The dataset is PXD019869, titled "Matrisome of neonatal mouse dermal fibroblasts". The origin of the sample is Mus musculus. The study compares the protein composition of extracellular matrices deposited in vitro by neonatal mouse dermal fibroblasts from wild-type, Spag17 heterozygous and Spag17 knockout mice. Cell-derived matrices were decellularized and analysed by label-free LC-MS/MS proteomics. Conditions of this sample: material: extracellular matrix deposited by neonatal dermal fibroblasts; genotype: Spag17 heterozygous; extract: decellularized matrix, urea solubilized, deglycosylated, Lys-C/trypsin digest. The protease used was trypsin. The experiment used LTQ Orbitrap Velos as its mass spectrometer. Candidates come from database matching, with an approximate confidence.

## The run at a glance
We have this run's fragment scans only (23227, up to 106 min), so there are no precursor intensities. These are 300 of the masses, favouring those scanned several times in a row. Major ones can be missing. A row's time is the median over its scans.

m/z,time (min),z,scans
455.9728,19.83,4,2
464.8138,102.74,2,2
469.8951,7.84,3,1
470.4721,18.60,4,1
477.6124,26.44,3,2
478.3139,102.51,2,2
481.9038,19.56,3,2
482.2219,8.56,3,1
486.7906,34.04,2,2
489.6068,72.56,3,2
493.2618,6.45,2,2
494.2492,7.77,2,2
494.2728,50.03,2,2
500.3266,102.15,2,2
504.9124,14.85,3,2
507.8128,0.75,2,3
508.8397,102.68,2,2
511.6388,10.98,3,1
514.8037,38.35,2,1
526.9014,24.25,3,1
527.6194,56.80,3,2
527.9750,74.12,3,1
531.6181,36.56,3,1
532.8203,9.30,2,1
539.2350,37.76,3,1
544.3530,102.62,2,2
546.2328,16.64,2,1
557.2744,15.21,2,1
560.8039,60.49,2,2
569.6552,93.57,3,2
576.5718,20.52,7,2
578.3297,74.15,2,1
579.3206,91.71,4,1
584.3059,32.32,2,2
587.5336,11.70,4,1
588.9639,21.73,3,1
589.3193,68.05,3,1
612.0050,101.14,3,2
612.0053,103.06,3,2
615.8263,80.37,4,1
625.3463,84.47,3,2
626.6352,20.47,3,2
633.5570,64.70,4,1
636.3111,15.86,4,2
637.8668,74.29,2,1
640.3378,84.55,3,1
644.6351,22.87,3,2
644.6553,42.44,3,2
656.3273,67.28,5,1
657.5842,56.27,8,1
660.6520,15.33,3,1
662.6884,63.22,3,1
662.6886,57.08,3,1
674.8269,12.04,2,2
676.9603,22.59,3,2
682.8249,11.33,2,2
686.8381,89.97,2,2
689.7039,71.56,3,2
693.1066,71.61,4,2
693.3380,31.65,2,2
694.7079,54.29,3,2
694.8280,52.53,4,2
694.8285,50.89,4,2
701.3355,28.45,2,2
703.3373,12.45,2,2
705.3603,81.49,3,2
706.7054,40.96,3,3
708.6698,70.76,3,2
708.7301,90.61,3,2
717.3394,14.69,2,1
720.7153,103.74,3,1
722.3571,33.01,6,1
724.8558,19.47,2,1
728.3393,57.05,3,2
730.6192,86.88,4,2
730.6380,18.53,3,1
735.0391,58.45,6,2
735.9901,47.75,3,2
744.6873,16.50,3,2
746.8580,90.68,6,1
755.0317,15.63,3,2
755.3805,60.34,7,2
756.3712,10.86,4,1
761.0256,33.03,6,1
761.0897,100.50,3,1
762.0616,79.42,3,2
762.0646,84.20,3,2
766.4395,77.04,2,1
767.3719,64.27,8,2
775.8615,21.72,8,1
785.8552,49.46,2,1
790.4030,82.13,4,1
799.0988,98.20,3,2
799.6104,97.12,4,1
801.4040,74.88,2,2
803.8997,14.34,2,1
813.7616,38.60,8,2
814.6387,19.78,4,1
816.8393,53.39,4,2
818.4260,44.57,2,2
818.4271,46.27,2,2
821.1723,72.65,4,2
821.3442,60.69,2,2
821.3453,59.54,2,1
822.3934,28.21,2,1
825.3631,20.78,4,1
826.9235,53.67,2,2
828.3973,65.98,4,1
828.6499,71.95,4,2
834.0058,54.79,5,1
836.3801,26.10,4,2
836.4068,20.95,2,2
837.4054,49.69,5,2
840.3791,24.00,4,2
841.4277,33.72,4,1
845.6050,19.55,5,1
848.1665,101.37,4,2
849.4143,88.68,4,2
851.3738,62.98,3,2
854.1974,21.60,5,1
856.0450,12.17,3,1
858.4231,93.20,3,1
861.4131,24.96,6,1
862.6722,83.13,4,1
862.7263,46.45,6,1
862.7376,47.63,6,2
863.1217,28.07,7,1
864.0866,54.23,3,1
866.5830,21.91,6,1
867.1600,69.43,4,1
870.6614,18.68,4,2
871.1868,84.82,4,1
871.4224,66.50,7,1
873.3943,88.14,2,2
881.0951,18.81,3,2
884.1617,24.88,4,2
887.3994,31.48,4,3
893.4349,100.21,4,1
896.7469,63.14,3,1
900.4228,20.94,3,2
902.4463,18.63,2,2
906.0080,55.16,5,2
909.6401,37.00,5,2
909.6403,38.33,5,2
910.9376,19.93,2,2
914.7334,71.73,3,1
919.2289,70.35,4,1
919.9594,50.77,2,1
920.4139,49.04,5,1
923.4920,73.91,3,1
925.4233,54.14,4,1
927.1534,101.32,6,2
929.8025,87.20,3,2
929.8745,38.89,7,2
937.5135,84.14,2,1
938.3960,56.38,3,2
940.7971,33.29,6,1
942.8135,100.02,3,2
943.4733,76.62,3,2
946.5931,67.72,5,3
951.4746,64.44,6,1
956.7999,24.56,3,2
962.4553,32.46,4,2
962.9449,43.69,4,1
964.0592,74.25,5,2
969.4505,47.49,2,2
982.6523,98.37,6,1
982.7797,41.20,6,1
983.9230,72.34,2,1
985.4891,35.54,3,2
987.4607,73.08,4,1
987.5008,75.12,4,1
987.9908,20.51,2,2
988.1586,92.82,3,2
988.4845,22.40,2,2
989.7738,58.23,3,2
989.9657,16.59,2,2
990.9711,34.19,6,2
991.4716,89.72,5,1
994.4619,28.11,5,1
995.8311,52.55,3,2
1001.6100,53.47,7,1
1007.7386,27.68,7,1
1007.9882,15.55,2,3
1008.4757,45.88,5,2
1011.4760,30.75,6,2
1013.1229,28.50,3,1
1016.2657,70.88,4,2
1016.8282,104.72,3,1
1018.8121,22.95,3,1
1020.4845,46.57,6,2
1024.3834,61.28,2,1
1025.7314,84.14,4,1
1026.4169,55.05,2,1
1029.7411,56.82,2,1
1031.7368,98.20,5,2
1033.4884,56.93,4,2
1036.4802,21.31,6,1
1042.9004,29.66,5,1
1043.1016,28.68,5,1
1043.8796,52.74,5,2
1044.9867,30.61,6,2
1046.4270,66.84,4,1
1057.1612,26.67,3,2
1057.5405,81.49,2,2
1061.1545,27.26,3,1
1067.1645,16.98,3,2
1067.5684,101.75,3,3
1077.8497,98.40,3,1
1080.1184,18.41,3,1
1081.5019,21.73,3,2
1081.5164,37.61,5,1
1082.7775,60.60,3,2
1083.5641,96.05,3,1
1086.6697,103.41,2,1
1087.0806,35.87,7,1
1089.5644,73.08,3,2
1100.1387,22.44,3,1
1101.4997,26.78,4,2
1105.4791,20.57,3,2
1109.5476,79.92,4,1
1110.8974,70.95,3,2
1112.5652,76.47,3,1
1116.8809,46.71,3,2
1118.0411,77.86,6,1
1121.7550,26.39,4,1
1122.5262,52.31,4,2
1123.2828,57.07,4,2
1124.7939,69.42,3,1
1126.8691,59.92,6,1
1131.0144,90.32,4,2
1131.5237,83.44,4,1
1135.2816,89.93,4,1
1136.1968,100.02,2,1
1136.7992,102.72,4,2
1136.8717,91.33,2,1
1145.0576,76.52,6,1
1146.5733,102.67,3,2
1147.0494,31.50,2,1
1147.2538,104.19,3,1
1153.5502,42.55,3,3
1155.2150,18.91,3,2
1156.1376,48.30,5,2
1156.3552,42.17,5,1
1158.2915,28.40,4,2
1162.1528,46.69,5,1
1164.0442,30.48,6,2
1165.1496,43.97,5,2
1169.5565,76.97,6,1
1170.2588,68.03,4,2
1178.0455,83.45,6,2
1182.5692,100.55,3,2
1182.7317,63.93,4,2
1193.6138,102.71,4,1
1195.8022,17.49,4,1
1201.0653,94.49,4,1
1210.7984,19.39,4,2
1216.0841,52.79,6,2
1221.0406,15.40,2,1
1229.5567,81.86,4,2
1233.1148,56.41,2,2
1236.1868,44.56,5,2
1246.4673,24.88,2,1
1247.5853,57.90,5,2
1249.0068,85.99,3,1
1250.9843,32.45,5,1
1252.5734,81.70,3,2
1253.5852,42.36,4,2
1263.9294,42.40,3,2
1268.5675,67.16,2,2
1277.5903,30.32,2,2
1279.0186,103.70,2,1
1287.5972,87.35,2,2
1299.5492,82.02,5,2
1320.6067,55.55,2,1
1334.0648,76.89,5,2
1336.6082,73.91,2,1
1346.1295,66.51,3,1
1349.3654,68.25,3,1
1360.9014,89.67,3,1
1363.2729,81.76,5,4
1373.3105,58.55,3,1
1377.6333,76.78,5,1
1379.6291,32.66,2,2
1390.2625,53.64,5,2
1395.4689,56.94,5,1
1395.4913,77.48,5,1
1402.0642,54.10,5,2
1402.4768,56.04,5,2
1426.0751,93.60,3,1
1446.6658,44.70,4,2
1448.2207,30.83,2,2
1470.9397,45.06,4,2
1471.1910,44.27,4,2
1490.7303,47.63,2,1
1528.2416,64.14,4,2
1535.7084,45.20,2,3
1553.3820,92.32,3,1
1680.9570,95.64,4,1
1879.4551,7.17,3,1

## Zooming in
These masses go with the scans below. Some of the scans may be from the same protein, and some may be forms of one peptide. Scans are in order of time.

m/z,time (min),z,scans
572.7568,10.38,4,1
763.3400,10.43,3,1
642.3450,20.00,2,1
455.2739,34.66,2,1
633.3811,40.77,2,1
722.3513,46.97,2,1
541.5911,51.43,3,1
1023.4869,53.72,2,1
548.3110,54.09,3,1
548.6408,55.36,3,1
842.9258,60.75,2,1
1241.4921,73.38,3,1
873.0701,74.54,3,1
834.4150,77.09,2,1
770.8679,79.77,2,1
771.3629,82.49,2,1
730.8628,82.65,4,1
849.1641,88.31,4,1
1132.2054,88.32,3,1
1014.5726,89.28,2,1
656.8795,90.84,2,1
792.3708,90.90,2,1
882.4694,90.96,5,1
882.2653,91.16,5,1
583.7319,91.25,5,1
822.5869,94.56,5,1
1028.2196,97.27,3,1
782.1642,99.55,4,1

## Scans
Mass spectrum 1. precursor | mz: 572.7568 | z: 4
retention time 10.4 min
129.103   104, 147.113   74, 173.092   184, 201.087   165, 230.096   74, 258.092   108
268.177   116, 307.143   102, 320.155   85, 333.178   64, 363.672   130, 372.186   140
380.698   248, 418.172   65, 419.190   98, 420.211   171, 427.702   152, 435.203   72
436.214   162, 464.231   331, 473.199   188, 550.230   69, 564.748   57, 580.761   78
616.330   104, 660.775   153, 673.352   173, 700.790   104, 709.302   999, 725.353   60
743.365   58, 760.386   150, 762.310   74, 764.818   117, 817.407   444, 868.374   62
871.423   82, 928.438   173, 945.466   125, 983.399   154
Candidates, best first: {"KRPC[Carbamidomethyl]NSQPC[Carbamidomethyl]NQRPDDQC[Carbamidomethyl]K": "99%"}
From: ADAMTS-like protein 4 (Adamtsl4, Q80T21)
Annotation:
129.10 → y1-H2O
147.11 → y1
230.10 → int(PC[Carbamidomethyl]-CO)
258.09 → int(PC[Carbamidomethyl])
268.18 → b2-NH3
307.14 → y2
320.16 → b5-NH3++
363.67 → b6-NH3++
372.19 → b6++
418.17 → y3-NH3
427.70 → b7-NH3++
435.20 → y3
436.21 → b7++
473.20 → y11+++
550.23 → y4
580.76 → y9++
660.78 → y10++
700.79 → y11-NH3++
709.30 → y11++
725.35 → b6-H2O
743.37 → b6
762.31 → y6
764.82 → y12-NH3++
871.42 → b7

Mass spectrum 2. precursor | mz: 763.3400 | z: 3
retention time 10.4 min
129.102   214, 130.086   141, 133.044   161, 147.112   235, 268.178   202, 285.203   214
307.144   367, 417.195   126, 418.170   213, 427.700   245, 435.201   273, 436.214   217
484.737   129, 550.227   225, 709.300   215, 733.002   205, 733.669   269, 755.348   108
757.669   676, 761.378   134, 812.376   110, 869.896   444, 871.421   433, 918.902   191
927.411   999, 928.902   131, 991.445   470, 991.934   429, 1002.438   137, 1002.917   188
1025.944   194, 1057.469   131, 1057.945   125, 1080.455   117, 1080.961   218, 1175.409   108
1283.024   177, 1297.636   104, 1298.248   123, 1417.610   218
Same neutral mass as scan 1, at another charge and at about the same time. Shared peaks include that scan's b7, b7++, y1, y2, y3, y4 and y11++.
Candidates, best first: {"KRPC[Carbamidomethyl]NSQPC[Carbamidomethyl]NQRPDDQC[Carbamidomethyl]K": "99%"}
From: ADAMTS-like protein 4 (Adamtsl4, Q80T21)
Annotation:
129.10 → y1-H2O
130.09 → y1-NH3
133.04 → Imm-C(cam)
147.11 → y1
268.18 → b2-NH3
285.20 → b2
307.14 → y2
418.17 → y3-NH3
427.70 → b7-NH3++
435.20 → y3
436.21 → b7++
484.74 → b8++
550.23 → y4
709.30 → y11++
755.35 → b12-NH3++
757.67 → precursor-NH3+++
812.38 → b13++
869.90 → b14++
871.42 → b7
918.90 → b15-NH3++
927.41 → b15++
991.45 → b16++
1080.46 → y17++
1080.96 → y17++ iso1
1417.61 → y11

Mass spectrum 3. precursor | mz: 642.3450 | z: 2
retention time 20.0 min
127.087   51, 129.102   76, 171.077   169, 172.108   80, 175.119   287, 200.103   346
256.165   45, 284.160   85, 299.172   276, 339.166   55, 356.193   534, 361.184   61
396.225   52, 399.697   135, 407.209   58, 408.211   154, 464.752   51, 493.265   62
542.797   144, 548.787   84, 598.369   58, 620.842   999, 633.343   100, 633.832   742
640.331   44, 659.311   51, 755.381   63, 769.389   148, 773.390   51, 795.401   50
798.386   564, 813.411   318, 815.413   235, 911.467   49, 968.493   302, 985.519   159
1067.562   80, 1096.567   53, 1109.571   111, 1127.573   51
Candidates, best first: {"NIAGLNPKDWR": "90%"}
From: Inactive 2'-5'-oligoadenylate synthase 1B (Oas1b, Q60856)
Annotation:
175.12 → y1
299.17 → b3
339.17 → b4-NH3
356.19 → b4
396.23 → b8-NH3++
399.70 → y6-NH3++
408.21 → y6++
464.75 → y7++
493.27 → y8++
633.34 → precursor-H2O++
633.83 → precursor-NH3++
798.39 → y6-NH3
815.41 → y6
911.47 → y7-NH3
968.49 → y8-NH3
985.52 → y8
1109.57 → b10

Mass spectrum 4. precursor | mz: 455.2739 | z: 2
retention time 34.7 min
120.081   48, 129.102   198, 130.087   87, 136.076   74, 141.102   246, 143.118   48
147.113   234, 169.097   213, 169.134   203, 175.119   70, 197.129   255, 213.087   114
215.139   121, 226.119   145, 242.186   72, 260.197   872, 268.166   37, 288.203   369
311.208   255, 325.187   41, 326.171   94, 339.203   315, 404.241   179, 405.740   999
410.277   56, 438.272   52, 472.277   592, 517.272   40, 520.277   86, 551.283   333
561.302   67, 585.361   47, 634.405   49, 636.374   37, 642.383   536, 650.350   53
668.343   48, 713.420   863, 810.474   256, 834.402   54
Candidates, best first: {"VPAGLPDLK": "99%"}
From: Biglycan (Bgn, P28653)
Annotation:
129.10 → y1-H2O
130.09 → y1-NH3
141.10 → int(PA-CO)
147.11 → y1
169.10 → int(PA)
169.13 → a2
197.13 → b2
213.09 → int(PD)
226.12 → int(PAG)
242.19 → y2-H2O
260.20 → y2
268.17 → b3
325.19 → b4
326.17 → int(LPD)
339.20 → int(PAGL)
405.74 → y8++
410.28 → a5
438.27 → b5
472.28 → y4
551.28 → int(PAGLPD)
585.36 → y5
642.38 → y6
650.35 → b7
713.42 → y7
810.47 → y8

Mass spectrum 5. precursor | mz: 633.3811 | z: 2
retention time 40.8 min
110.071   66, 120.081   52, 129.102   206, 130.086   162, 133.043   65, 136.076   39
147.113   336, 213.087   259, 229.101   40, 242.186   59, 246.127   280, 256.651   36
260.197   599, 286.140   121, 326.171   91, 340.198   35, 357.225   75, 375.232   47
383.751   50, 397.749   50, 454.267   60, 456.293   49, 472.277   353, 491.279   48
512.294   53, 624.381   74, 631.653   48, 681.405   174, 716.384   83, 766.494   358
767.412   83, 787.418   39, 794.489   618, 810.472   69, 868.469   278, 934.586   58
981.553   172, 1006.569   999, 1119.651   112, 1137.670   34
Against scan 4, this peptide measures about 356.21 Da heavier. The peaks in common include scan 4's y1, y2, y4 and y8. Shifted by that mass: scan 4's b3 to 624.38 (b6 here), b4 to 681.41 (b7 here), b5 to 794.49 (b8 here), b7 to 1006.57 (b10 here).
Candidates, best first: {"LSRVPAGLPDLK": "99%"}
From: Biglycan (Bgn, P28653)
Annotation:
129.10 → y1-H2O
130.09 → y1-NH3
147.11 → y1
213.09 → int(PD)
242.19 → y2-H2O
260.20 → y2
326.17 → int(LPD)
340.20 → b3-NH3
357.23 → b3
397.75 → b8++
454.27 → y4-H2O
456.29 → b4
472.28 → y4
624.38 → b6
681.41 → b7
766.49 → a8
794.49 → b8
810.47 → y8
1006.57 → b10
1119.65 → b11

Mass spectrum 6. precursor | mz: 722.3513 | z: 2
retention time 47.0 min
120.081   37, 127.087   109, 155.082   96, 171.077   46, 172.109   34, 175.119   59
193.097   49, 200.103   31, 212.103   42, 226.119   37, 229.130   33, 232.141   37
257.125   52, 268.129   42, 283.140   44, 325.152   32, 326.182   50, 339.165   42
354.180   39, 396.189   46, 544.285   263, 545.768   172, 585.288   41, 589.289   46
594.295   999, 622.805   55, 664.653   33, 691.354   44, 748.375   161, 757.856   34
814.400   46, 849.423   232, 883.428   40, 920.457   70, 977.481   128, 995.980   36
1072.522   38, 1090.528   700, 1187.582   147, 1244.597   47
Candidates, best first: no confident match

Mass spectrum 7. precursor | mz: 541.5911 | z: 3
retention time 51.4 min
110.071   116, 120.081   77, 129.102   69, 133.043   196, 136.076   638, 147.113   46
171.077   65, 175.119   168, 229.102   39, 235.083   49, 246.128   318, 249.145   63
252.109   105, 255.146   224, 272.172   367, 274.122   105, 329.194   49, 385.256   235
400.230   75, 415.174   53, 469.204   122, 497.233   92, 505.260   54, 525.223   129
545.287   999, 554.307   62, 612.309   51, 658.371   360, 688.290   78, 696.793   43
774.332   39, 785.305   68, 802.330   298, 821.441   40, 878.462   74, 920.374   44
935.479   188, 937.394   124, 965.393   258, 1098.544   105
Candidates, best first: {"C[Carbamidomethyl]INHYGGYLC[Carbamidomethyl]LPR": "99%"}
From: EGF-containing fibulin-like extracellular matrix protein 2 (Efemp2, Q9WVJ9)
Annotation:
110.07 → Imm-H
133.04 → a1
136.08 → Imm-Y
175.12 → y1
246.13 → a2
252.11 → int(NH)
255.15 → y2-NH3
272.17 → y2
274.12 → b2
385.26 → y3
415.17 → int(NHY)
497.23 → a4
525.22 → b4
545.29 → y4
658.37 → y5
688.29 → b5
774.33 → a7
785.31 → b7-NH3
802.33 → b7
821.44 → y6
878.46 → y7
935.48 → y8
937.39 → a8
965.39 → b8
1098.54 → y9

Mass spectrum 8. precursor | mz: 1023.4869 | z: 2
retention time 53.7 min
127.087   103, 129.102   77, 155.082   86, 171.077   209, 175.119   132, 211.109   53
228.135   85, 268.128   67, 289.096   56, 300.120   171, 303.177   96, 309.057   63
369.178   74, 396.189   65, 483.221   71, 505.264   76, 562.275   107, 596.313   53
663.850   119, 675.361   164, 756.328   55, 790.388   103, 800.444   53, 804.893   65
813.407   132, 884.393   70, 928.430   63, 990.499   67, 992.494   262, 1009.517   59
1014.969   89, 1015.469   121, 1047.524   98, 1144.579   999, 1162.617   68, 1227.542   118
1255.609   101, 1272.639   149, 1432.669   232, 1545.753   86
Candidates, best first: {"VQDGTLC[Carbamidomethyl]QPGSLDIC[Carbamidomethyl]VAGR": "99%"}
From: ADAMTS-like protein 4 (Adamtsl4, Q80T21)
Annotation:
127.09 → int(PG-CO)
155.08 → int(PG)
175.12 → y1
211.11 → b2-NH3
228.14 → b2
289.10 → int(C[Carbamidomethyl]Q)
303.18 → y3
483.22 → b5-H2O
562.28 → y5
675.36 → y6
756.33 → b7-H2O
790.39 → y7
884.39 → b8-H2O
990.50 → y9
1014.97 → precursor-NH3++
1015.47 → precursor-NH3++ iso1
1047.52 → y10
1144.58 → y11
1255.61 → y12-NH3
1272.64 → y12
1432.67 → y13
1545.75 → y14

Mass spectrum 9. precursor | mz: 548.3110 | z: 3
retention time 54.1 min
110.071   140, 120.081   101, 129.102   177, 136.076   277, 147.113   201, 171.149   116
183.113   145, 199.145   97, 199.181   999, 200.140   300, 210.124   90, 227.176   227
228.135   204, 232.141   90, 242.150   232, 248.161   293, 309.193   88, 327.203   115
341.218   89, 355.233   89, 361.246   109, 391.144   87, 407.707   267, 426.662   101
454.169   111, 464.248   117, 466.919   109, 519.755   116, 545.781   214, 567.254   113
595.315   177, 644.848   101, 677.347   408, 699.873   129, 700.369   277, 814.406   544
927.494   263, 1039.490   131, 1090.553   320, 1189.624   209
Candidates, best first: {"LLQVVYLHSNN[Deamidated]ITK": "60%", "LLQVVYLHSN[Deamidated]NITK": "40%"}
Localization is not certain.
From: Biglycan (Bgn, P28653)
Annotation, assuming the first:
110.07 → Imm-H
129.10 → y1-H2O
136.08 → Imm-Y
147.11 → y1
171.15 → int(VV-CO)
199.15 → int(VV)
199.18 → a2
200.14 → int(QV-CO)
227.18 → b2
228.14 → int(QV)
242.15 → int(LQ)
248.16 → y2
327.20 → int(QVV)
341.22 → int(LQV)
355.23 → b3
361.25 → y3
407.71 → y7++
454.17 → int(HSNN[Deamidated])
464.25 → y8++
545.78 → y9++
595.32 → y10++
644.85 → y11++
677.35 → y6
699.87 → y12-H2O++
700.37 → y12-NH3++
814.41 → y7
927.49 → y8
1090.55 → y9
1189.62 → y10

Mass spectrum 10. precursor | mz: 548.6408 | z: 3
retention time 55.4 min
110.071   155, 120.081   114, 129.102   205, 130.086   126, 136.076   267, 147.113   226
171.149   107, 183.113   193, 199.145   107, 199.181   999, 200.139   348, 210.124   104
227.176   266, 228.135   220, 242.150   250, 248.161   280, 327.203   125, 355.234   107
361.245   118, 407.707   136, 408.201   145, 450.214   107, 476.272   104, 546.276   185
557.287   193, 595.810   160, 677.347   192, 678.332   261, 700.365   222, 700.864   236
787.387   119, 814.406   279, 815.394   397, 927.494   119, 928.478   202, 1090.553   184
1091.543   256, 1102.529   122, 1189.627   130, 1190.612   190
Candidates, best first: {"LLQVVYLHSN[Deamidated]N[Deamidated]ITK": "85%", "LLQVVYLHSNN[Deamidated]ITK picked at isotope +1": "5%"}
From: Biglycan (Bgn, P28653)
Annotation, assuming the first:
110.07 → Imm-H
129.10 → y1-H2O
130.09 → y1-NH3
136.08 → Imm-Y
147.11 → y1
171.15 → int(VV-CO)
199.15 → int(VV)
199.18 → a2
200.14 → int(QV-CO)
227.18 → b2
228.14 → int(QV)
242.15 → int(LQ)
248.16 → y2
327.20 → int(QVV)
355.23 → b3
361.25 → y3
408.20 → y7++
476.27 → y4
546.28 → y9++
595.81 → y10++
678.33 → y6
700.37 → y12-H2O++
700.86 → y12-NH3++
815.39 → y7
928.48 → y8
1091.54 → y9
1190.61 → y10

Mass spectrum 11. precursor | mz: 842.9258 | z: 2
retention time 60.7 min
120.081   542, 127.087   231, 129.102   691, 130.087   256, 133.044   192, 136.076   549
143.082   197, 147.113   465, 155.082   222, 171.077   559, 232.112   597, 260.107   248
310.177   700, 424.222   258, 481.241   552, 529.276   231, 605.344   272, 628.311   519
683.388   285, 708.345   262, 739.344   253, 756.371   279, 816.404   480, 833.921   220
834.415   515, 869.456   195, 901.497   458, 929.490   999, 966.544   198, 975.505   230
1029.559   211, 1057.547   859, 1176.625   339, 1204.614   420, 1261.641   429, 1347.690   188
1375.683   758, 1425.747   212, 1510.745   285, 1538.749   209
Candidates, best first: {"C[Carbamidomethyl]VTDRLAIQFGNYK": "99%"}
From: Biglycan (Bgn, P28653)
Annotation:
120.08 → Imm-F
129.10 → y1-H2O
130.09 → y1-NH3
133.04 → a1
136.08 → Imm-Y
147.11 → y1
232.11 → a2
260.11 → b2
310.18 → y2
424.22 → y3
481.24 → y4
529.28 → b9++
605.34 → y10++
628.31 → y5
739.34 → y6-NH3
756.37 → y6
816.40 → b7
833.92 → precursor-H2O++
834.42 → precursor-NH3++
869.46 → y7
901.50 → a8
929.49 → b8
1029.56 → a9
1057.55 → b9
1176.63 → a10
1204.61 → b10
1261.64 → b11
1347.69 → a12
1375.68 → b12
1425.75 → y12
1510.75 → a13
1538.75 → b13

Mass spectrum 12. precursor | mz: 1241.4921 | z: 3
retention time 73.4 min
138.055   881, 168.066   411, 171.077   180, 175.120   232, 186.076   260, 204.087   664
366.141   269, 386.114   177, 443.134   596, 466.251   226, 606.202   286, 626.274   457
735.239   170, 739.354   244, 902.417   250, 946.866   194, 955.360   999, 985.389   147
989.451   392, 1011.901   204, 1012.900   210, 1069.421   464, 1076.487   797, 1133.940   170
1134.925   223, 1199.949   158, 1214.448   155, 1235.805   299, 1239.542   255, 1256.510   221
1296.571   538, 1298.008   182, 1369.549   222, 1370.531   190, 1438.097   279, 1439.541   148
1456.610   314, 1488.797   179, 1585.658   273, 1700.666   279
Candidates, best first: {"C[Carbamidomethyl]N[Ammonia-loss]QGYELHRDGFSC[Carbamidomethyl]SDIDEC[Carbamidomethyl]GYSSYLC[Carbamidomethyl]QYR": "40%", "C[Carbamidomethyl]NQ[Ammonia-loss]GYELHRDGFSC[Carbamidomethyl]SDIDEC[Carbamidomethyl]GYSSYLC[Carbamidomethyl]QYR": "35%", "something unlisted": "25%"}
Localization is not certain.
From: EGF-containing fibulin-like extracellular matrix protein 2 (Efemp2, Q9WVJ9), if the peptide is right
Annotation, assuming the first:
175.12 → y1
386.11 → b3
443.13 → b4
606.20 → b5
626.27 → y4
735.24 → b6
739.35 → y5
902.42 → y6
946.87 → b16-NH3++
955.36 → b16++
985.39 → b8
989.45 → y7
1011.90 → b17++
1069.42 → b18++
1076.49 → y8
1133.94 → b19++
1235.81 → precursor-NH3+++
1239.54 → y9
1256.51 → b10
1296.57 → y10
1369.55 → y22++
1438.10 → y23++
1456.61 → y11
1585.66 → y12
1700.67 → y13

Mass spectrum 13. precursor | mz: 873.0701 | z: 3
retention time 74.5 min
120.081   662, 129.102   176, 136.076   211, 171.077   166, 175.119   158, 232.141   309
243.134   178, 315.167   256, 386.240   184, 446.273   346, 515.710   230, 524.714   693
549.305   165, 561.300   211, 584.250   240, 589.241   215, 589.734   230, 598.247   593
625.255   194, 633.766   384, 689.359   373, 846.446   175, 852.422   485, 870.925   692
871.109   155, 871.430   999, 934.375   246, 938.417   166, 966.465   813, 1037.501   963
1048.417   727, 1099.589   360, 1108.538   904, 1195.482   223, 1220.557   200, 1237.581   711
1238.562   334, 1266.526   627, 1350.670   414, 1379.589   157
Candidates, best first: {"QMREMEENFALEAANYQDTIGR picked at isotope +1": "90%"}
From: Vimentin (Vim, P20152)
Annotation:
120.08 → Imm-F
136.08 → Imm-Y
175.12 → y1
232.14 → y2
243.13 → int(LE)
446.27 → y4
515.71 → b8-H2O++
524.71 → b8++
561.30 → y5
589.24 → b9-H2O++
589.73 → b9-NH3++
598.25 → b9++
625.26 → b10-NH3++
633.77 → b10++
689.36 → y6
852.42 → y7
934.38 → b7
966.47 → y8
1037.50 → y9
1048.42 → b8
1108.54 → y10
1195.48 → b9
1220.56 → y11-NH3
1237.58 → y11
1266.53 → b10
1350.67 → y12

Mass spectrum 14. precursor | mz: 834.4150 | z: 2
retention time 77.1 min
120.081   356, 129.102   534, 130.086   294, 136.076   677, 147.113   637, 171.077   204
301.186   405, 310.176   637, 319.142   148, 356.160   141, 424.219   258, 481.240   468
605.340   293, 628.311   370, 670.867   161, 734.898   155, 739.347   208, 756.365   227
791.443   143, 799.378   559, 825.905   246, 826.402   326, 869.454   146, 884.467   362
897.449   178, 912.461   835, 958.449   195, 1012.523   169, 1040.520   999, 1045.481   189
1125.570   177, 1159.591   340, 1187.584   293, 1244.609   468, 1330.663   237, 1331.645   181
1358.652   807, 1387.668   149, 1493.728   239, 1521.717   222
Relative to scan 11, this peptide measures about 17.02 Da lighter. The peaks in common include that scan's y1, y2, y3, y4, y5, y6, y7 and y10++. Shifted by that mass: that scan's b7 to 799.38, b8 to 912.46, b9 to 1040.52, b10 to 1187.58, b11 to 1244.61.
Candidates, best first: {"C[Pyro-carbamidomethyl]VTDRLAIQFGNYK": "70%", "something unlisted": "30%"}
From: Biglycan (Bgn, P28653), if the peptide is right
Annotation:
120.08 → Imm-F
129.10 → y1-H2O
130.09 → y1-NH3
136.08 → Imm-Y
147.11 → y1
310.18 → y2
319.14 → int(FGN)
424.22 → y3
481.24 → y4
605.34 → y10++
628.31 → y5
739.35 → y6-NH3
756.37 → y6
799.38 → b7
825.91 → precursor-NH3++
826.40 → precursor-NH3++ iso1
869.45 → y7
884.47 → a8
912.46 → b8
1012.52 → a9
1040.52 → b9
1159.59 → a10
1187.58 → b10
1244.61 → b11
1330.66 → a12
1358.65 → b12
1493.73 → a13
1521.72 → b13

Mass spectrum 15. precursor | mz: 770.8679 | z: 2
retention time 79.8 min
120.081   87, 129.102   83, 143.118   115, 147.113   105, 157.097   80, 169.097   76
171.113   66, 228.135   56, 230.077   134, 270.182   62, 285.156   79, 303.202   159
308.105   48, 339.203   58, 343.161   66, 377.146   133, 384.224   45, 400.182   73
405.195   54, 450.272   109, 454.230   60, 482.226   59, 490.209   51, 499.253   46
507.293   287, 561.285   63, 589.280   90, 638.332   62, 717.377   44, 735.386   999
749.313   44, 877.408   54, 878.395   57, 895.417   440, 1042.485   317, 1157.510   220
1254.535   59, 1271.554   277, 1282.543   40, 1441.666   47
Candidates, best first: {"VGINDFC[Carbamidomethyl]PMGFGVK": "99%"}
From: Biglycan (Bgn, P28653)
Annotation:
120.08 → Imm-F
129.10 → a2
143.12 → int(GI-CO)
147.11 → y1
157.10 → b2
171.11 → int(GI)
228.14 → int(IN)
230.08 → int(ND)
270.18 → b3
285.16 → int(GIN)
303.20 → y3
308.11 → int(FC[Carbamidomethyl])
343.16 → int(IND)
377.15 → int(NDF)
384.22 → b4
400.18 → int(GIND)
450.27 → y4
482.23 → b5-NH3
490.21 → int(PMGFG)
499.25 → b5
507.29 → y5
589.28 → int(PMGFGV)
638.33 → y6
735.39 → y7
878.40 → y8-NH3
895.42 → y8
1042.49 → y9
1157.51 → y10
1254.54 → y11-NH3
1271.55 → y11
1441.67 → y13

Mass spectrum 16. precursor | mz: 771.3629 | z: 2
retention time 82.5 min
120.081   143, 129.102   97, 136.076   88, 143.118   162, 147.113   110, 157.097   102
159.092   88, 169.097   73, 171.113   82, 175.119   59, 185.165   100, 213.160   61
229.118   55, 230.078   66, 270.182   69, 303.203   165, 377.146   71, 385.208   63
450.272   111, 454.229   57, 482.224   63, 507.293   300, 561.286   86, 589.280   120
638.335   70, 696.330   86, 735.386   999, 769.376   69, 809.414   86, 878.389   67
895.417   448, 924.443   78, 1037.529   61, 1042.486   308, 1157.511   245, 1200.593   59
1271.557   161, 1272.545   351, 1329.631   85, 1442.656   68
Compared with scan 15, this peptide measures about 0.99 Da heavier. Recurring here: scan 15's y3, y4, y5, y6, y7, y8, y9 and y10. Shifted by that mass: that scan's b4 to 385.21, y11 to 1272.55, y13 to 1442.66.
Candidates, best first: {"VGIN[Deamidated]DFC[Carbamidomethyl]PMGFGVK": "90%", "VGINDFC[Carbamidomethyl]PMGFGVK picked at isotope +1": "5%"}
The 1 Da shift has two readings: isotope or deamidation.
From: Biglycan (Bgn, P28653)
Annotation, assuming the first:
120.08 → Imm-F
129.10 → a2
143.12 → int(GI-CO)
147.11 → y1
157.10 → b2
171.11 → int(GI)
229.12 → int(IN[Deamidated])
270.18 → b3
303.20 → y3
385.21 → b4
450.27 → y4
482.22 → b5-H2O
507.29 → y5
589.28 → int(PMGFGV)
638.34 → y6
735.39 → y7
878.39 → y8-NH3
895.42 → y8
1042.49 → y9
1157.51 → y10
1272.55 → y11
1442.66 → y13

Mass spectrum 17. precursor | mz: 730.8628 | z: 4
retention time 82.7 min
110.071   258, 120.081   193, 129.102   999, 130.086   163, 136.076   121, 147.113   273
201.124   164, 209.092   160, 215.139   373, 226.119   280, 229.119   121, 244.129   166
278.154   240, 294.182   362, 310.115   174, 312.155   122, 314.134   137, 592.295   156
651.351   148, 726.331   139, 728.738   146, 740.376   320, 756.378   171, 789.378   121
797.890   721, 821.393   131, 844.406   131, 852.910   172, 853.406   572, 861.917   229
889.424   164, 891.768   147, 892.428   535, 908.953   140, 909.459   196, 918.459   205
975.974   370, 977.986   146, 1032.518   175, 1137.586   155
Candidates, best first: {"EISPDTTLLDLQN[Deamidated]NDISELRKDDFK": "85%", "something unlisted": "15%"}
From: Biglycan (Bgn, P28653)
Annotation:
120.08 → Imm-F
129.10 → y1-H2O
130.09 → y1-NH3
147.11 → y1
201.12 → int(IS)
215.14 → a2
229.12 → int(LD)
244.13 → int(KD)
294.18 → y2
312.16 → b3-H2O
314.13 → int(PDT)
726.33 → b7-H2O
740.38 → y12++
789.38 → y13-NH3++
797.89 → y13++
852.91 → y14-H2O++
853.41 → y14-NH3++
861.92 → y14++
909.46 → y15-H2O++
918.46 → y15++
975.97 → y16++
1032.52 → y17++
1137.59 → y9

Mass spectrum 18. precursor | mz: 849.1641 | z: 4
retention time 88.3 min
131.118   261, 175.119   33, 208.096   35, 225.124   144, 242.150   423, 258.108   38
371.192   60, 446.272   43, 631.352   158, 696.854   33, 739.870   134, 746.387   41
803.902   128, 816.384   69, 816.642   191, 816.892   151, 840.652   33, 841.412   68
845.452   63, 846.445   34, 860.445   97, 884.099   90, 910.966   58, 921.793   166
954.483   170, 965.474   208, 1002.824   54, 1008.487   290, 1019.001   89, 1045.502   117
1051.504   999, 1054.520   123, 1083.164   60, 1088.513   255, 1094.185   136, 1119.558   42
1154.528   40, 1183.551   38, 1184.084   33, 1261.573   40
Candidates, best first: {"LQEEMLQREEAESTLQSFRQDVDNASLAR": "99%"}
From: Vimentin (Vim, P20152)
Annotation:
175.12 → y1
225.12 → b2-NH3
242.15 → b2
258.11 → int(QE)
371.19 → b3
446.27 → y4
631.35 → y6
739.87 → y13++
803.90 → y14++
841.41 → y22+++
845.45 → y8
860.45 → y15++
884.10 → y23+++
910.97 → y16++
921.79 → y24+++
954.48 → y17++
965.47 → y25+++
1008.49 → y26+++
1019.00 → y18++
1051.50 → y27+++
1054.52 → y19++
1094.19 → y28+++

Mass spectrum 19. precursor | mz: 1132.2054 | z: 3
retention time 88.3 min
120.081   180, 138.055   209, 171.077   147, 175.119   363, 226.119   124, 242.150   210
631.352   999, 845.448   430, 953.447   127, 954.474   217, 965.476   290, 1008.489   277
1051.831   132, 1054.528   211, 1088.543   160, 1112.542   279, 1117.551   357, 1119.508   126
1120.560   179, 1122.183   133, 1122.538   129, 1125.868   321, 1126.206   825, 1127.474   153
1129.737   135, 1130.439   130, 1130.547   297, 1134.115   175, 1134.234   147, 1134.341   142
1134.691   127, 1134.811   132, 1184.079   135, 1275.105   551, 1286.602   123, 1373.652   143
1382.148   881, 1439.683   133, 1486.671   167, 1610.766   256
Candidates, best first: {"LQEEMLQREEAESTLQSFRQDVDNASLAR picked at isotope +1": "90%"}
From: Vimentin (Vim, P20152)
Annotation:
120.08 → Imm-F
175.12 → y1
242.15 → b2
631.35 → y6
845.45 → y8
954.47 → y17++
1008.49 → y26+++
1054.53 → y19++
1088.54 → y10
1125.87 → precursor-H2O+++
1126.21 → precursor-NH3+++
1275.11 → b21++
1286.60 → b10
1373.65 → b23-NH3++
1382.15 → b23++
1486.67 → b12

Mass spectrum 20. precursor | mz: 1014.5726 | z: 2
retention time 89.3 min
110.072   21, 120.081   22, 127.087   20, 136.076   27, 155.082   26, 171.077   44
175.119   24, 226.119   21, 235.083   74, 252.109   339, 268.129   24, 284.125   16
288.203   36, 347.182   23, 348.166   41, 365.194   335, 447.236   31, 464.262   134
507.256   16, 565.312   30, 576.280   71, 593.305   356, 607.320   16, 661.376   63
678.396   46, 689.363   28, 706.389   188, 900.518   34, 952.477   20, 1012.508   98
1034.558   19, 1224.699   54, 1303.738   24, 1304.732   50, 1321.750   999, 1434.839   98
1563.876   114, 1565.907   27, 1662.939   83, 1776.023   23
Candidates, best first: {"NHLVEIPPNLPSSLVELR picked at isotope +1": "90%"}
From: Biglycan (Bgn, P28653)
Annotation:
110.07 → Imm-H
175.12 → y1
235.08 → b2-NH3
252.11 → b2
288.20 → y2
347.18 → b3-H2O
348.17 → b3-NH3
365.19 → b3
447.24 → b4-NH3
464.26 → b4
565.31 → a5
576.28 → b5-NH3
593.31 → b5
661.38 → y12++
678.40 → a6
689.36 → b6-NH3
706.39 → b6
900.52 → y8
1224.70 → y11
1303.74 → y12-H2O
1304.73 → y12-NH3
1321.75 → y12
1434.84 → y13
1563.88 → y14
1662.94 → y15
1776.02 → y16

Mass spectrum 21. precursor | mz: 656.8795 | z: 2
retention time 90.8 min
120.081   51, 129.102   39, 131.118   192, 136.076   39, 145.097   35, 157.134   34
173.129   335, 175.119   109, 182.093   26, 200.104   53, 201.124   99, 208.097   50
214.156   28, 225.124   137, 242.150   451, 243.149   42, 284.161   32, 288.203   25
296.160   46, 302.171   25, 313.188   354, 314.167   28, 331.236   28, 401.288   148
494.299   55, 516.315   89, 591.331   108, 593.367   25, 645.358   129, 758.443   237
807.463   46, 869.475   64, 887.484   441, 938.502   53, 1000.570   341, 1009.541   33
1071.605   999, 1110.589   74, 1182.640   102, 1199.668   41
Candidates, best first: {"IQAIELEDLLR": "99%"}
From: Biglycan (Bgn, P28653)
Annotation:
175.12 → y1
200.10 → int(QA)
214.16 → a2
225.12 → b2-NH3
242.15 → b2
288.20 → y2
296.16 → b3-NH3
313.19 → b3
401.29 → y3
516.32 → y4
591.33 → y10-H2O++
645.36 → y5
758.44 → y6
869.48 → y7-H2O
887.48 → y7
1000.57 → y8
1071.61 → y9
1182.64 → y10-NH3
1199.67 → y10

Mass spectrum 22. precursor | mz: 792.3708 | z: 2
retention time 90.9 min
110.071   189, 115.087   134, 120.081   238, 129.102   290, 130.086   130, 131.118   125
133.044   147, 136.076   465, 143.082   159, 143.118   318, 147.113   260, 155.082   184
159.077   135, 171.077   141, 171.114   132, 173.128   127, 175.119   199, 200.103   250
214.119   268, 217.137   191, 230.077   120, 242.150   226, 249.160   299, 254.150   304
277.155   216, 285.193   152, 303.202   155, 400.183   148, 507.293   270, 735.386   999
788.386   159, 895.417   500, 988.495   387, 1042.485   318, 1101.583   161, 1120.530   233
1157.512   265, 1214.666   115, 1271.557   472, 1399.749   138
Relative to scan 15, this peptide measures about 43.01 Da heavier. Recurring here: that scan's y1, y3, y5, y7, y8, y9, y10 and y11. Moved by the same mass: that scan's b2 to 200.10.
Candidates, best first: {"[Carbamyl]-VGINDFC[Carbamidomethyl]PMGFGVK": "80%", "something unlisted": "20%"}
From: Biglycan (Bgn, P28653), if the peptide is right
Annotation:
115.09 → a1
120.08 → Imm-F
129.10 → y1-H2O
130.09 → y1-NH3
133.04 → Imm-C(cam)
143.08 → b1
143.12 → int(GI-CO)
147.11 → y1
171.11 → int(GI)
200.10 → b2
230.08 → int(ND)
285.19 → a3
303.20 → y3
400.18 → int(GIND)
507.29 → y5
735.39 → y7
895.42 → y8
1042.49 → y9
1157.51 → y10
1271.56 → y11

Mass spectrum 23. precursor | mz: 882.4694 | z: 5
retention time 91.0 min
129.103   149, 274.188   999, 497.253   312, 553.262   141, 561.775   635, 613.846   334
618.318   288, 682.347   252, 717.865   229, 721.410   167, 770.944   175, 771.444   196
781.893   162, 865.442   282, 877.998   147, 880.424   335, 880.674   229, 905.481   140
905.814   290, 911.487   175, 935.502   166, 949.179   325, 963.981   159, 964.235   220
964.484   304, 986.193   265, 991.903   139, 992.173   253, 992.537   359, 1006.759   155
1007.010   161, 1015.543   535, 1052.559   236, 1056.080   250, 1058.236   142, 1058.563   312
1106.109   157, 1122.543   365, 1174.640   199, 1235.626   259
Candidates, best first: {"KLHDEEIQELQAQIQEQHVQIDVDVSKPDLTAALRDVR picked at isotope +1": "80%", "something unlisted": "20%"}
From: Vimentin (Vim, P20152), if the peptide is right
Annotation:
274.19 → y2
497.25 → b8++
553.26 → b9-NH3++
561.78 → b9++
613.85 → y11++
618.32 → b10++
682.35 → b11++
717.87 → b12++
721.41 → y13++
770.94 → y14++
771.44 → y14++ iso1
781.89 → b13++
865.44 → b7
878.00 → y16++
911.49 → y24+++
935.50 → y17++
949.18 → y25+++
1015.54 → y27+++
1056.08 → y19++
1058.24 → y28+++
1058.56 → y28+++ iso1
1122.54 → b9
1235.63 → b10

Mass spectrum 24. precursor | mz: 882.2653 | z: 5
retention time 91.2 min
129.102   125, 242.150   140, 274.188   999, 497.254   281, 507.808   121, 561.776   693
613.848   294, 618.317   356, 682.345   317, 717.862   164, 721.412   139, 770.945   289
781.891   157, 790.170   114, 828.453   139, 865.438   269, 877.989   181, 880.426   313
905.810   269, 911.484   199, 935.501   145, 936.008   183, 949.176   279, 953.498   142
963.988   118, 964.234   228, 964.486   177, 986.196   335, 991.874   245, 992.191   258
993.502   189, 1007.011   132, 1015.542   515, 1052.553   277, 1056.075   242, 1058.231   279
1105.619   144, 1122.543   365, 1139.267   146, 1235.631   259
Candidates, best first: {"KLHDEEIQELQAQIQEQHVQIDVDVSKPDLTAALRDVR": "90%"}
From: Vimentin (Vim, P20152)
Annotation:
242.15 → int(IQ)
274.19 → y2
497.25 → b8++
507.81 → y9++
561.78 → b9++
613.85 → y11++
618.32 → b10++
682.35 → b11++
717.86 → b12++
721.41 → y13++
770.95 → y14++
781.89 → b13++
828.45 → y15++
865.44 → b7
877.99 → y16++
911.48 → y24+++
935.50 → y17++
936.01 → y17++ iso1
949.18 → y25+++
991.87 → y26+++
993.50 → b8
1015.54 → y27+++
1056.08 → y19++
1058.23 → y28+++
1105.62 → y20++
1122.54 → b9
1235.63 → b10

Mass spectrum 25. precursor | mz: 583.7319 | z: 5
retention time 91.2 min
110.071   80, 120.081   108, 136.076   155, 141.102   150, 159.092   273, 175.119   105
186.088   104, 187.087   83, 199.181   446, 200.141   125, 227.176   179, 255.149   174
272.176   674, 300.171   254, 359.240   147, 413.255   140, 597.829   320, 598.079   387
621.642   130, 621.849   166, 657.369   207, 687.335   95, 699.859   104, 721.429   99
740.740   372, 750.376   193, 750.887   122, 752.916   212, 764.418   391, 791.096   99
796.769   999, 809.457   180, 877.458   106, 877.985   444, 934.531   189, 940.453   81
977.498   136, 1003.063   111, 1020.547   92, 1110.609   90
Candidates, best first: {"ILWIPAGASHLHISQLRPSSNYLALR picked at isotope +1": "99%"}
From: ADAMTS-like protein 4 (Adamtsl4, Q80T21)
Annotation:
110.07 → Imm-H
136.08 → Imm-Y
159.09 → Imm-W
175.12 → y1
199.18 → a2
227.18 → b2
272.18 → int(LW-CO)
300.17 → int(LW)
359.24 → y3
413.26 → b3
740.74 → y20+++
752.92 → y13++
764.42 → y21+++
796.77 → y22+++
809.46 → y14++
877.99 → y15++
934.53 → y16++
1003.06 → y17++
1020.55 → y9
1110.61 → y20++

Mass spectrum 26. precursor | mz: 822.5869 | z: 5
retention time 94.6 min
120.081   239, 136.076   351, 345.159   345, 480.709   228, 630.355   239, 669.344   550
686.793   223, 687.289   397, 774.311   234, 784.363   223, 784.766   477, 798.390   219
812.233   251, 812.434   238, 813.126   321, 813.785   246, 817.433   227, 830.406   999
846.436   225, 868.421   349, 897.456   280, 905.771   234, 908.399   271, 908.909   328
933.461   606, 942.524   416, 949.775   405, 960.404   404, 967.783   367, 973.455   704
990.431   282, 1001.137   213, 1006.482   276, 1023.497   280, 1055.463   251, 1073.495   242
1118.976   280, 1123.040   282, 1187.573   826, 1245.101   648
Candidates, best first: {"VSN[Deamidated]GAGSMSVSLVADENPFAQGALRSEDC[Carbamidomethyl]FILDHGRDGK picked at isotope +1": "55%", "VSN[Deamidated]GAGSMSVSLVADEN[Deamidated]PFAQGALRSEDC[Carbamidomethyl]FILDHGRDGK": "30%", "something unlisted": "15%"}
The 1 Da shift has two readings: isotope or deamidation.
From: Gelsolin (Gsn, P13020), if the peptide is right
Annotation, assuming the first:
120.08 → Imm-F
669.34 → y6
774.31 → b9-H2O
784.36 → y7
830.41 → y22+++
868.42 → y23+++
897.46 → y8
949.78 → y25+++
960.40 → b11-H2O
973.46 → y26+++
1006.48 → y27+++
1023.50 → y18++
1073.50 → b12-H2O
1123.04 → y20++
1187.57 → y21-H2O++
1245.10 → y22++

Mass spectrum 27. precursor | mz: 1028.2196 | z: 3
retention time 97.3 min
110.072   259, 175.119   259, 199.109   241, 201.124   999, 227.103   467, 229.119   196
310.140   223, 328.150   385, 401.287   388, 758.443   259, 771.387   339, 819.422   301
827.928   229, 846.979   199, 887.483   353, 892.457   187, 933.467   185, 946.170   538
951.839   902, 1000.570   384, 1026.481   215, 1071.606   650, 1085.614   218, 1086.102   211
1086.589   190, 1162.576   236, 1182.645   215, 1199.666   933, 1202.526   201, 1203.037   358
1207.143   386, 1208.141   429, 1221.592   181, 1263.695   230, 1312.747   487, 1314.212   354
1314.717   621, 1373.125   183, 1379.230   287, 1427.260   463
Candidates, best first: {"DLPETLNELHLDHNKIQAIELEDLLR picked at isotope +1": "90%"}
From: Biglycan (Bgn, P28653)
Annotation:
110.07 → Imm-H
175.12 → y1
199.11 → int(PE-CO)
201.12 → a2
227.10 → int(PE)
229.12 → b2
310.14 → int(PET-H2O)
328.15 → int(PET)
401.29 → y3
758.44 → y6
887.48 → y7
933.47 → b16-NH3++
951.84 → y24+++
1000.57 → y8
1071.61 → y9
1085.61 → y18++
1162.58 → b10
1182.65 → y10-NH3
1199.67 → y10
1207.14 → y20++
1263.70 → y21++
1312.75 → y11
1314.21 → y22++
1314.72 → y22++ iso1
1427.26 → y24++

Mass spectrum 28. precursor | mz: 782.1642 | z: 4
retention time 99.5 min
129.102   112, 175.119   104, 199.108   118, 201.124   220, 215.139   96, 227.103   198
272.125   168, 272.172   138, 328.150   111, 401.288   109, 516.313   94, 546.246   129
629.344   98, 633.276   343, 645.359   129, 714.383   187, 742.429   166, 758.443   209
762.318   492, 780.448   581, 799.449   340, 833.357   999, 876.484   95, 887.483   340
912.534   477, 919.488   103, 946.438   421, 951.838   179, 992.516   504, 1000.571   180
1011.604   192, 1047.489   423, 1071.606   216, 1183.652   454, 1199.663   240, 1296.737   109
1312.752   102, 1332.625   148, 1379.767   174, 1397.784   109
Candidates, best first: {"[Carbamyl]-DLPETLDELHLDHNKIQAIELEDLLR": "35%", "something unlisted": "65%"}
From: Biglycan (Bgn, P28653) (or a close relative), if the peptide is right
Annotation:
175.12 → y1
272.13 → b2
401.29 → y3
516.31 → y4
645.36 → y5
714.38 → y24++++
758.44 → y6
887.48 → y7
1000.57 → y8
1071.61 → y9
1199.66 → y10
1312.75 → y11

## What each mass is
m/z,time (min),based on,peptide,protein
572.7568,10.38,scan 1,KRPC[Carbamidomethyl]NSQPC[Carbamidomethyl]NQRPDDQC[Carbamidomethyl]K,Adamtsl4
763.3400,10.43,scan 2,KRPC[Carbamidomethyl]NSQPC[Carbamidomethyl]NQRPDDQC[Carbamidomethyl]K,Adamtsl4
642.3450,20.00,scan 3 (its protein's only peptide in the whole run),NIAGLNPKDWR,Oas1b (rests on one peptide)
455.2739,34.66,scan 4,VPAGLPDLK,Bgn
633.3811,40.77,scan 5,LSRVPAGLPDLK,Bgn
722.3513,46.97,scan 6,unassigned,-
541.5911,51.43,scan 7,C[Carbamidomethyl]INHYGGYLC[Carbamidomethyl]LPR,Efemp2
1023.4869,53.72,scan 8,VQDGTLC[Carbamidomethyl]QPGSLDIC[Carbamidomethyl]VAGR,Adamtsl4
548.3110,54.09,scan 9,LLQVVYLHSNN[Deamidated]ITK (site uncertain),Bgn
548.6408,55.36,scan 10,LLQVVYLHSN[Deamidated]N[Deamidated]ITK (modification uncertain),Bgn
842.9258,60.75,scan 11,C[Carbamidomethyl]VTDRLAIQFGNYK,Bgn
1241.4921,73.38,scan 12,C[Carbamidomethyl]N[Ammonia-loss]QGYELHRDGFSC[Carbamidomethyl]SDIDEC[Carbamidomethyl]GYSSYLC[Carbamidomethyl]QYR (only a guess),"Efemp2, if the peptide is right"
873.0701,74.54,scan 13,QMREMEENFALEAANYQDTIGR picked at isotope +1,Vim
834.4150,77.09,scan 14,C[Pyro-carbamidomethyl]VTDRLAIQFGNYK (uncertain),"Bgn, if the peptide is right"
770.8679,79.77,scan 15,VGINDFC[Carbamidomethyl]PMGFGVK,Bgn
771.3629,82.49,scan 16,VGIN[Deamidated]DFC[Carbamidomethyl]PMGFGVK,Bgn
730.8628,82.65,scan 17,EISPDTTLLDLQN[Deamidated]NDISELRKDDFK,Bgn
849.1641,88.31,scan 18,LQEEMLQREEAESTLQSFRQDVDNASLAR,Vim
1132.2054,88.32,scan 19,LQEEMLQREEAESTLQSFRQDVDNASLAR picked at isotope +1,Vim
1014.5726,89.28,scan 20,NHLVEIPPNLPSSLVELR picked at isotope +1,Bgn
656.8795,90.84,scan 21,IQAIELEDLLR,Bgn
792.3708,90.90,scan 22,[Carbamyl]-VGINDFC[Carbamidomethyl]PMGFGVK (uncertain),"Bgn, if the peptide is right"
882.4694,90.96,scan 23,KLHDEEIQELQAQIQEQHVQIDVDVSKPDLTAALRDVR picked at isotope +1 (uncertain),"Vim, if the peptide is right"
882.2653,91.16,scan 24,KLHDEEIQELQAQIQEQHVQIDVDVSKPDLTAALRDVR,Vim
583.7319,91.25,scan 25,ILWIPAGASHLHISQLRPSSNYLALR picked at isotope +1,Adamtsl4
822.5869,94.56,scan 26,VSN[Deamidated]GAGSMSVSLVADENPFAQGALRSEDC[Carbamidomethyl]FILDHGRDGK picked at isotope +1 (uncertain),"Gsn, if the peptide is right"
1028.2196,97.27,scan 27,DLPETLNELHLDHNKIQAIELEDLLR picked at isotope +1,Bgn
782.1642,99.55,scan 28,[Carbamyl]-DLPETLDELHLDHNKIQAIELEDLLR (only a guess),"Bgn (or a close relative), if the peptide is right"

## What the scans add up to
- Scans 1, 2, 8 and 25: 3 peptides of ADAMTS-like protein 4 (Adamtsl4, Q80T21). These scans cover residues 401-419, 467-492 and 979-996 of its 1036 residues.
- Scans 4, 5, 9, 10, 11, 15, 16, 17, 20, 21 and 27: 9 peptides of Biglycan (Bgn, P28653). These scans cover residues 88-112, 149-166, 227-252, 290-329 and 355-368 of its 369 residues. Scans 14, 22 and 28 may belong here too.
- Scans 13, 18, 19 and 24: 3 peptides of Vimentin (Vim, P20152). These scans cover residues 189-217, 236-273 and 343-364 of its 466 residues. Scan 23 may belong here too.